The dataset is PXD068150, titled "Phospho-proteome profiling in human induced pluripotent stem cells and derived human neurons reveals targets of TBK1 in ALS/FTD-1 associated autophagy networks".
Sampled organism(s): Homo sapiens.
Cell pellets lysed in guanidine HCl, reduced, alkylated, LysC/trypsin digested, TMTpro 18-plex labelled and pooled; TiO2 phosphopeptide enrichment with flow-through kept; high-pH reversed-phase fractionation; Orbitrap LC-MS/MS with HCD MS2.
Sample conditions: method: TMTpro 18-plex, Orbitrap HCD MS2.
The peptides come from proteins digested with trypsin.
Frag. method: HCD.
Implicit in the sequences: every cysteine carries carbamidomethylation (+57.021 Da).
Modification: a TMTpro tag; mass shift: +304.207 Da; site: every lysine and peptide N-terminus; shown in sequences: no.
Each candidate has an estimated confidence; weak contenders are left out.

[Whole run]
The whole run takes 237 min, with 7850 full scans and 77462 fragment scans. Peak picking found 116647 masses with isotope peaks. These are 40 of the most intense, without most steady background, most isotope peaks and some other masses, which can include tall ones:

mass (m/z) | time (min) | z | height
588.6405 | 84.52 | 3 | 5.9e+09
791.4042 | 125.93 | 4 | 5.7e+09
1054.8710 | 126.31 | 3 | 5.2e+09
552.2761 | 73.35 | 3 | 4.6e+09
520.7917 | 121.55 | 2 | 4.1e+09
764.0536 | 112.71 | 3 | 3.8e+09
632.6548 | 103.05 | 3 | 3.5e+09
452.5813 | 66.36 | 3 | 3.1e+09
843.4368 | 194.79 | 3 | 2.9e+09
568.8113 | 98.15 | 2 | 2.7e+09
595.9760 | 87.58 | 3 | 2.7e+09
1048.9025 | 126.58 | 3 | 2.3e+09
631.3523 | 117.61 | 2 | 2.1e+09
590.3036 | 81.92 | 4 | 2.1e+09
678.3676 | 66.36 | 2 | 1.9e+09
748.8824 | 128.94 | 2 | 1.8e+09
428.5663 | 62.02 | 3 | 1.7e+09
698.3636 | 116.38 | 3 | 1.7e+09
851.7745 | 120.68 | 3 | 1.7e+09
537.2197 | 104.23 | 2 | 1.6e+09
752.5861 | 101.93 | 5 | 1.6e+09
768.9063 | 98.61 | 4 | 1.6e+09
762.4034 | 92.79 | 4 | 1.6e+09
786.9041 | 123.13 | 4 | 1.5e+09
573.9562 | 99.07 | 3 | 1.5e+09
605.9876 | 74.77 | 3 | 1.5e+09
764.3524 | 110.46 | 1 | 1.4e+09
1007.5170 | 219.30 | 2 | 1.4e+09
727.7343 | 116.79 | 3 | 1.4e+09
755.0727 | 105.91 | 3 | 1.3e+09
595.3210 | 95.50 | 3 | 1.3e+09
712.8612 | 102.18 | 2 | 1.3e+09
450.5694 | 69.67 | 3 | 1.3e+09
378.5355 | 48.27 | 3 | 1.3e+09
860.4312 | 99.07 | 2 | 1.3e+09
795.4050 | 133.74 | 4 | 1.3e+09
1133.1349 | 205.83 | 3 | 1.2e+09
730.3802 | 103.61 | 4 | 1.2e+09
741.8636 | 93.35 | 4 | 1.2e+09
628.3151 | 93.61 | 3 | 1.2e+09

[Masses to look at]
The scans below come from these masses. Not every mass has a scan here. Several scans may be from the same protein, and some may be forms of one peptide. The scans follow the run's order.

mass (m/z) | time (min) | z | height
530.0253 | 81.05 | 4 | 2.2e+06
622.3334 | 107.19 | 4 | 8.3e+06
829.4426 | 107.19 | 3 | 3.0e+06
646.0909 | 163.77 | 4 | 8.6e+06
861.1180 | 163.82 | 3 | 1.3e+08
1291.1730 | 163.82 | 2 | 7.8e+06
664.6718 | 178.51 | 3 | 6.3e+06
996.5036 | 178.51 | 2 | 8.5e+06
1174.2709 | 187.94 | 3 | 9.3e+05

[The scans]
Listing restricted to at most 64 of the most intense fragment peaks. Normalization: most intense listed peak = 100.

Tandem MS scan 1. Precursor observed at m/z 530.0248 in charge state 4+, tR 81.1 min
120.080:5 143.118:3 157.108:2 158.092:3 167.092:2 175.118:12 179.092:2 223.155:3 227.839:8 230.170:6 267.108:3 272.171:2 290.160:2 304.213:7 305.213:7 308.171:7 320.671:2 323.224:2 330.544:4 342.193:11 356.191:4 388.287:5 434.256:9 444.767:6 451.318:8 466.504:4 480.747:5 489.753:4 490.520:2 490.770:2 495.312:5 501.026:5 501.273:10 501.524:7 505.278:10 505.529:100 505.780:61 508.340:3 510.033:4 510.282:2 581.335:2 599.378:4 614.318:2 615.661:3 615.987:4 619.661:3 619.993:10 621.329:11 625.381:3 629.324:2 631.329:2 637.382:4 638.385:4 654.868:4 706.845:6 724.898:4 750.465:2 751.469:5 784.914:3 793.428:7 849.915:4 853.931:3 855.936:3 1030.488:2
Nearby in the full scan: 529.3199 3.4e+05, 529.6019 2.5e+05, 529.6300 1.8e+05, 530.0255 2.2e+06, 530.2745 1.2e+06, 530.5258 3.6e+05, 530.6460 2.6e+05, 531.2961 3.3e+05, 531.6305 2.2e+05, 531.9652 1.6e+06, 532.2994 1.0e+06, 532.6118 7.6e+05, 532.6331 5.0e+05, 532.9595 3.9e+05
Putative IDs:
1. EHS(+79.97)AFGDRPEKR (99%)
Peak assignments:
- 175.118: y1
- 304.213: y2++
- 495.312: y5++
- 330.544: y5+++
- 581.335: y7++
- 654.868: y8++
- 434.256: b1
- 157.108: y1-H2O
- 158.092: y1-NH3
- 724.898: y10-H3PO4++
- 793.428: y11-H3PO4++
- 320.671: b3-H3PO4++
- 356.191: b4-H3PO4++
- 1030.488: b7-H3PO4
- 706.845: b10-H3PO4++
- 505.529: parent-H3PO4++++
- 120.080: F immonium
- 305.213: tag ion
- 505.780: parent-H3PO4++++ 13C

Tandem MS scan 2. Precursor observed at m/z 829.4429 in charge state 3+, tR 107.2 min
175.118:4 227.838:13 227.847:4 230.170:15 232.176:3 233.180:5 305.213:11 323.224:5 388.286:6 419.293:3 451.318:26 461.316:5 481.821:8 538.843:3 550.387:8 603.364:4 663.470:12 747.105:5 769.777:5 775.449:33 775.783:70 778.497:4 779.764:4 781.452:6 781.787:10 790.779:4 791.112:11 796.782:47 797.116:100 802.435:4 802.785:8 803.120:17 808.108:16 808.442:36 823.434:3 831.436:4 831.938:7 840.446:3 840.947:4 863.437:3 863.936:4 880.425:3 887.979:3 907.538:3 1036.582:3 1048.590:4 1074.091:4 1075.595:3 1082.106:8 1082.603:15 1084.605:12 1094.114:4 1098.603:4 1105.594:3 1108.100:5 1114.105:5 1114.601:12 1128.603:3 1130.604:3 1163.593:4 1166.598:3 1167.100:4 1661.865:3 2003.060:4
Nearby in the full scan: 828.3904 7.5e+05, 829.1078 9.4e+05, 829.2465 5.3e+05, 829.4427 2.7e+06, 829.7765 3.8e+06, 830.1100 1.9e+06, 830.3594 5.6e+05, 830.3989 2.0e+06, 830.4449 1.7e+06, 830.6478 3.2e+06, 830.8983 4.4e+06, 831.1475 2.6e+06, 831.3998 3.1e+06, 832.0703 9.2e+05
Putative IDs:
1. RKS(+79.97)NEM(+15.99)EEDLVK (99%)
Peak assignments:
- 451.318: y1
- 550.387: y2
- 663.470: y3
- 778.497: y4
- 907.538: y5
- 1036.582: y6
- 461.316: b1
- 1166.598: y7-NH3
- 481.821: b3-H3PO4++
- 538.843: b4-H3PO4++
- 603.364: b5-H3PO4++
- 863.437: b9-H3PO4++
- 796.782: parent-H3PO4+++
- 808.108: parent-CH4SO+++
- 823.434: parent-H2O+++
- 305.213: tag ion
- 797.116: parent-H3PO4+++ 13C
- 808.442: parent-CH4SO+++ 13C
- 863.936: b9-H3PO4++ 13C

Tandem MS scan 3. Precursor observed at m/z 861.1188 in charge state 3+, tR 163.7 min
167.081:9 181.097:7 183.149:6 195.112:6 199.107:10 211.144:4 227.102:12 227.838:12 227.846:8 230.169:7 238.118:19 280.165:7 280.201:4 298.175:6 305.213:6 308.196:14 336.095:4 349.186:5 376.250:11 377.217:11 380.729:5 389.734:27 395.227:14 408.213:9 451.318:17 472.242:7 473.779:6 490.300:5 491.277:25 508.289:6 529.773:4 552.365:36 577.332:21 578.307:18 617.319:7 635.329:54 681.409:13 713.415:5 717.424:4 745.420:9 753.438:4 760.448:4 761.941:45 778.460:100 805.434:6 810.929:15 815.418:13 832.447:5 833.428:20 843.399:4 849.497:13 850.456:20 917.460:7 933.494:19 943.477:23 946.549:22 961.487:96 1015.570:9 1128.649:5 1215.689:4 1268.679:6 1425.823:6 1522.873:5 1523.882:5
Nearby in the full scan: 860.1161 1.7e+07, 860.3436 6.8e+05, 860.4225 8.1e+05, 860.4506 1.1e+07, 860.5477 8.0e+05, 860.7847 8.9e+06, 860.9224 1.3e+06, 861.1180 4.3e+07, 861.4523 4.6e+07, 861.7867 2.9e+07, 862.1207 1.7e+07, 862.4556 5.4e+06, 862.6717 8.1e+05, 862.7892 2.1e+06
Putative IDs:
1. ADSGPTQPPLSLS(+79.97)PAPETK (99%)
Peak assignments:
- 451.318: y1
- 552.365: y2
- 681.409: y3
- 778.460: y4
- 389.734: y4++
- 849.497: y5
- 946.549: y6
- 473.779: y6++
- 810.929: y12++
- 376.250: b1
- 491.277: b2
- 578.307: b3
- 635.329: b4
- 833.428: b6
- 961.487: b7
- 1268.679: b10
- 760.448: y4-H2O
- 380.729: y4-H2O++
- 1015.570: y7-H3PO4
- 508.289: y7-H3PO4++
- 1128.649: y8-H3PO4
- 1215.689: y9-H3PO4
- 1425.823: y11-H3PO4
- 713.415: y11-H3PO4++
- 1522.873: y12-H3PO4
- 761.941: y12-H3PO4++
- 617.319: b4-H2O
- 815.418: b6-H2O
- 943.477: b7-H2O
- 805.434: a6
- 933.494: a7
- 181.097: int. PT-H2O
- 183.149: int. PL-CO
- 195.112: int. PP
- 199.107: int. PT
- 211.144: int. PL
- 227.102: int. PE
- 280.165: int. PLS-H2O
- 298.175: int. PLS
- 308.196: int. PPL
- 336.095: int. S(+79.97)PA
- 395.227: int. PPLS
- 305.213: tag ion
- 1523.882: y12-H3PO4 13C

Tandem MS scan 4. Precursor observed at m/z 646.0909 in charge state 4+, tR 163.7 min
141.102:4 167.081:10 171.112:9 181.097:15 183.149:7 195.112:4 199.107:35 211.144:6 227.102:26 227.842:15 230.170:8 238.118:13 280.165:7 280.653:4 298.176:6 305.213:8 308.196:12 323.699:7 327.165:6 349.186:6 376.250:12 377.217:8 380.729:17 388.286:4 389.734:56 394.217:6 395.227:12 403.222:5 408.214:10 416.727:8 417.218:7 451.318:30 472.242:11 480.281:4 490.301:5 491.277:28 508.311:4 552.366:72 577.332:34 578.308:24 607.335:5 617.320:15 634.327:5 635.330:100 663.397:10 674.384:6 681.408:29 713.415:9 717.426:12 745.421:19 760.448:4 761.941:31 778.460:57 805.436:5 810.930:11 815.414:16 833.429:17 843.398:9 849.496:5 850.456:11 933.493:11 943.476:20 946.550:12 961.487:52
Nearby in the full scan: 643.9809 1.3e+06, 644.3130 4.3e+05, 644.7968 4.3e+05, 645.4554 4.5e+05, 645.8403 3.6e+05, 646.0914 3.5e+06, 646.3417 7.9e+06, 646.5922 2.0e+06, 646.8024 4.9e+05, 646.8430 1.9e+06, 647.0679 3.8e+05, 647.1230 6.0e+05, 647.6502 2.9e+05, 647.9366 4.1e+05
Same neutral mass as scan 3, in a different charge state and at about the same time. The peaks in common include that scan's y1, y2, y3, y4, y4++, y5, y6 and y12++.
Putative IDs:
1. ADSGPTQPPLSLS(+79.97)PAPETK (75%)
2. ADSGPTQPPLS(+79.97)LSPAPETK (20%)
Peak assignments (top candidate):
- 451.318: y1
- 552.366: y2
- 681.408: y3
- 778.460: y4
- 389.734: y4++
- 849.496: y5
- 946.550: y6
- 810.930: y12++
- 376.250: b1
- 491.277: b2
- 578.308: b3
- 635.330: b4
- 833.429: b6
- 961.487: b7
- 663.397: y3-H2O
- 760.448: y4-H2O
- 380.729: y4-H2O++
- 713.415: y11-H3PO4++
- 761.941: y12-H3PO4++
- 617.320: b4-H2O
- 815.414: b6-H2O
- 943.476: b7-H2O
- 607.335: a4
- 805.436: a6
- 933.493: a7
- 171.112: int. PT-CO
- 181.097: int. PT-H2O
- 183.149: int. PL-CO
- 195.112: int. PP
- 199.107: int. PT
- 211.144: int. PL
- 227.102: int. PE
- 280.165: int. PLS-H2O
- 298.176: int. PLS
- 308.196: int. PPL
- 327.165: int. PTQ
- 395.227: int. PPLS
- 508.311: int. PPLSL
- 305.213: tag ion

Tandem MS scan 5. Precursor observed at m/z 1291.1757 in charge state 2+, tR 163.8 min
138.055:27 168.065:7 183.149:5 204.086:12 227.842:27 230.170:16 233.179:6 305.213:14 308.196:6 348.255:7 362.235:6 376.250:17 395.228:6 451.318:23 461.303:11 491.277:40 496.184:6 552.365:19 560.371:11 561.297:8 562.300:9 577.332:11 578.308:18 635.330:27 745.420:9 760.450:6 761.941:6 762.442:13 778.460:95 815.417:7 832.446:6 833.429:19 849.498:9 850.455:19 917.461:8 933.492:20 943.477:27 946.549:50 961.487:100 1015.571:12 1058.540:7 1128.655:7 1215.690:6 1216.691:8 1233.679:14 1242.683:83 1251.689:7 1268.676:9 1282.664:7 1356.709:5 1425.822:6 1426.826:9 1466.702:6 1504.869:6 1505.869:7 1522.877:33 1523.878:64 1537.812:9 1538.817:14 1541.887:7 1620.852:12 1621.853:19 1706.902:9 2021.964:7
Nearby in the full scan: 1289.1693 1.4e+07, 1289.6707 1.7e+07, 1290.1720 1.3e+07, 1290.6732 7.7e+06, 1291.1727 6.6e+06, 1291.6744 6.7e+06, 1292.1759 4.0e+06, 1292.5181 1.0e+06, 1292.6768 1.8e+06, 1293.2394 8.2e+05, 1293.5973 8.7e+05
Same neutral mass as scan 3, at another charge and at about the same time. Recurring here: that scan's b6, b7, b10, y1, y2, y4, y5 and y6.
Putative IDs:
1. ADSGPTQPPLSLS(+79.97)PAPETK (99%)
Peak assignments:
- 451.318: y1
- 552.365: y2
- 778.460: y4
- 849.498: y5
- 946.549: y6
- 1620.852: y12
- 376.250: b1
- 491.277: b2
- 578.308: b3
- 635.330: b4
- 833.429: b6
- 961.487: b7
- 1058.540: b8
- 1268.676: b10
- 760.450: y4-H2O
- 1015.571: y7-H3PO4
- 1128.655: y8-H3PO4
- 1215.690: y9-H3PO4
- 1425.822: y11-H3PO4
- 1522.877: y12-H3PO4
- 761.941: y12-H3PO4++
- 815.417: b6-H2O
- 943.477: b7-H2O
- 1537.812: b13-H3PO4
- 348.255: a1
- 933.492: a7
- 1282.664: parent-NH3++
- 308.196: int. PPL
- 395.228: int. PPLS
- 305.213: tag ion
- 1216.691: y9-H3PO4 13C
- 1426.826: y11-H3PO4 13C
- 1538.817: b13-H3PO4 13C
- 1621.853: y12 13C

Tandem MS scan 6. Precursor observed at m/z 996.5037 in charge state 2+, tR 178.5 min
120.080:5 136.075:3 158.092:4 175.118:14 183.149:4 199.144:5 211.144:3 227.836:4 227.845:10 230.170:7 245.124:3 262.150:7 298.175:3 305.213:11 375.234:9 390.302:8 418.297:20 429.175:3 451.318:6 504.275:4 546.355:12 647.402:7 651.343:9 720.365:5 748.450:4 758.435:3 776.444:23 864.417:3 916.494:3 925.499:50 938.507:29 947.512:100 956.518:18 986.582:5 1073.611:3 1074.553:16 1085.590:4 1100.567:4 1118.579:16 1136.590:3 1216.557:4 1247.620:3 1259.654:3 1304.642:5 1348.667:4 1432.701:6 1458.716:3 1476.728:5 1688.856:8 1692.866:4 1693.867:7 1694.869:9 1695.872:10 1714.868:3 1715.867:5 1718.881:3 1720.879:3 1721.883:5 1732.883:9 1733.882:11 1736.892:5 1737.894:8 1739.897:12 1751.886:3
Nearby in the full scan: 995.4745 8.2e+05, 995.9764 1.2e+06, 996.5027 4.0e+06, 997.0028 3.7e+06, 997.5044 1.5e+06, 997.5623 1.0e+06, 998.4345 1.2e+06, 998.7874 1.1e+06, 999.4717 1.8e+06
Putative IDs:
1. LQTEPLSTS(+79.97)FEISR (95%)
Peak assignments:
- 175.118: y1
- 262.150: y2
- 375.234: y3
- 504.275: y4
- 651.343: y5
- 1216.557: y10
- 418.297: b1
- 546.355: b2
- 647.402: b3
- 776.444: b4
- 986.582: b6
- 1073.611: b7
- 158.092: y1-NH3
- 245.124: y2-NH3
- 720.365: y6-H3PO4
- 1118.579: y10-H3PO4
- 1247.620: y11-H3PO4
- 1348.667: y12-H3PO4
- 1476.728: y13-H3PO4
- 758.435: b4-H2O
- 390.302: a1
- 748.450: a4
- 947.512: parent-H3PO4++
- 183.149: int. PL-CO
- 211.144: int. PL
- 298.175: int. PLS
- 120.080: F immonium
- 305.213: tag ion

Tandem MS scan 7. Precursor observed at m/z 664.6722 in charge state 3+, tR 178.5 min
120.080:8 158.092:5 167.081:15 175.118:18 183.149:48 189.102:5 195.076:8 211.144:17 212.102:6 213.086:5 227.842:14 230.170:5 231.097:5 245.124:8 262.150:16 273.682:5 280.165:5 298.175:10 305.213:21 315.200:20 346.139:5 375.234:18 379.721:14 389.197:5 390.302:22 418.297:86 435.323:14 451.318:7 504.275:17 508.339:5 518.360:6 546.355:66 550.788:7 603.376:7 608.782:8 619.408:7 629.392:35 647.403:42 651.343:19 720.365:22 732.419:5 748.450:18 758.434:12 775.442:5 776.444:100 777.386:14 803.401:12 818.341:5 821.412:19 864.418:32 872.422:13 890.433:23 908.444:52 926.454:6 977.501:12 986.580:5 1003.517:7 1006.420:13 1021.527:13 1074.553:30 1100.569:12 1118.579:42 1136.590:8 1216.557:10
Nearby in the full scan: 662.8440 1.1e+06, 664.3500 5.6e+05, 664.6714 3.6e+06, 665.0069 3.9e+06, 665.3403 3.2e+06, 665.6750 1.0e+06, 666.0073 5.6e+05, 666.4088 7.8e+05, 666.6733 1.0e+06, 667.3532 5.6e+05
Same neutral mass as scan 6, in a different charge state and at about the same time. Shared peaks include that scan's b4, b6, y1, y2, y3, y4, y5 and y10.
Putative IDs:
1. LQTEPLSTS(+79.97)FEISR (99%)
Peak assignments:
- 175.118: y1
- 262.150: y2
- 375.234: y3
- 504.275: y4
- 651.343: y5
- 818.341: y6
- 1006.420: y8
- 1216.557: y10
- 608.782: y10++
- 418.297: b1
- 546.355: b2
- 647.403: b3
- 776.444: b4
- 986.580: b6
- 158.092: y1-NH3
- 245.124: y2-NH3
- 720.365: y6-H3PO4
- 821.412: y7-H3PO4
- 908.444: y8-H3PO4
- 1021.527: y9-H3PO4
- 1118.579: y10-H3PO4
- 629.392: b3-H2O
- 758.434: b4-H2O
- 390.302: a1
- 518.360: a2
- 619.408: a3
- 748.450: a4
- 183.149: int. PL-CO
- 211.144: int. PL
- 213.086: int. TE-H2O
- 231.097: int. TE
- 280.165: int. PLS-H2O
- 298.175: int. PLS
- 120.080: F immonium
- 305.213: tag ion

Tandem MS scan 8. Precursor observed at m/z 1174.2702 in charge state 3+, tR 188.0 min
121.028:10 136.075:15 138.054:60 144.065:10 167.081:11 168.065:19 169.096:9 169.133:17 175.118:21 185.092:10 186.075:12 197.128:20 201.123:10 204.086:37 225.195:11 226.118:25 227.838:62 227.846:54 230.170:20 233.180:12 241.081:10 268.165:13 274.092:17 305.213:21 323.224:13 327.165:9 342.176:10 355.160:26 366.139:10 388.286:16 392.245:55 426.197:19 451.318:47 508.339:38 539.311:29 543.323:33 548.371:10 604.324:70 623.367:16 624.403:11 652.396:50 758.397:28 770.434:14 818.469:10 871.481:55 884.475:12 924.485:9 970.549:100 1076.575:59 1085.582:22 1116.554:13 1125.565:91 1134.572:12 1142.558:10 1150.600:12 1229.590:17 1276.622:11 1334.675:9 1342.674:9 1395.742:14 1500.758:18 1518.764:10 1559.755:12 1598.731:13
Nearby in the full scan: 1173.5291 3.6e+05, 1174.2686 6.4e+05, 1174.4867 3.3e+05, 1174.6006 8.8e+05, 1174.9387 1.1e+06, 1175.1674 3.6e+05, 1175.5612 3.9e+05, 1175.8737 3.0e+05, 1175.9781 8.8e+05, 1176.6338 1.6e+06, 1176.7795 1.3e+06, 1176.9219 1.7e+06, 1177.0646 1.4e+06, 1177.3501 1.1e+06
Putative IDs:
1. SPDPGIVPQEAPVGNSLSELSEENFDGK (99%)
Peak assignments:
- 451.318: y1
- 508.339: y2
- 623.367: y3
- 770.434: y4
- 884.475: y5
- 1142.558: y7
- 1229.590: y8
- 1342.674: y9
- 392.245: b1
- 604.324: b3
- 758.397: b5
- 871.481: b6
- 970.549: b7
- 1395.742: b11
- 268.165: int. PGI
- 355.160: int. PQE
- 426.197: int. PQEA
- 305.213: tag ion

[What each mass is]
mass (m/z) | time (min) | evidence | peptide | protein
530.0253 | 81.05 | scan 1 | EHS(+79.97)AFGDRPEKR | SEC16A
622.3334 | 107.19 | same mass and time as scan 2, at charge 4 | RKS(+79.97)NEM(+15.99)EEDLVK | KIF20B
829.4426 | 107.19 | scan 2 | RKS(+79.97)NEM(+15.99)EEDLVK | KIF20B
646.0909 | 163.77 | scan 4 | ADSGPTQPPLSLS(+79.97)PAPETK (site uncertain) | SEC16A
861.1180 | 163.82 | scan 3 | ADSGPTQPPLSLS(+79.97)PAPETK | SEC16A
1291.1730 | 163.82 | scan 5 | ADSGPTQPPLSLS(+79.97)PAPETK | SEC16A
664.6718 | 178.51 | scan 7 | LQTEPLSTS(+79.97)FEISR | KIF20B
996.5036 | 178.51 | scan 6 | LQTEPLSTS(+79.97)FEISR | KIF20B
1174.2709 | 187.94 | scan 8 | SPDPGIVPQEAPVGNSLSELSEENFDGK | SEC16A

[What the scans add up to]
- Scans 1, 3, 4, 5 and 8: 3 peptides of Protein transport protein Sec16A (SEC16A, O15027). These scans cover residues 1303-1314, 2022-2049 and 2071-2089 of its 2357 residues.
- Scans 2, 6 and 7: 2 peptides of Kinesin-like protein KIF20B (KIF20B, Q96Q89). These scans cover residues 1580-1593 and 1656-1667 of its 1820 residues.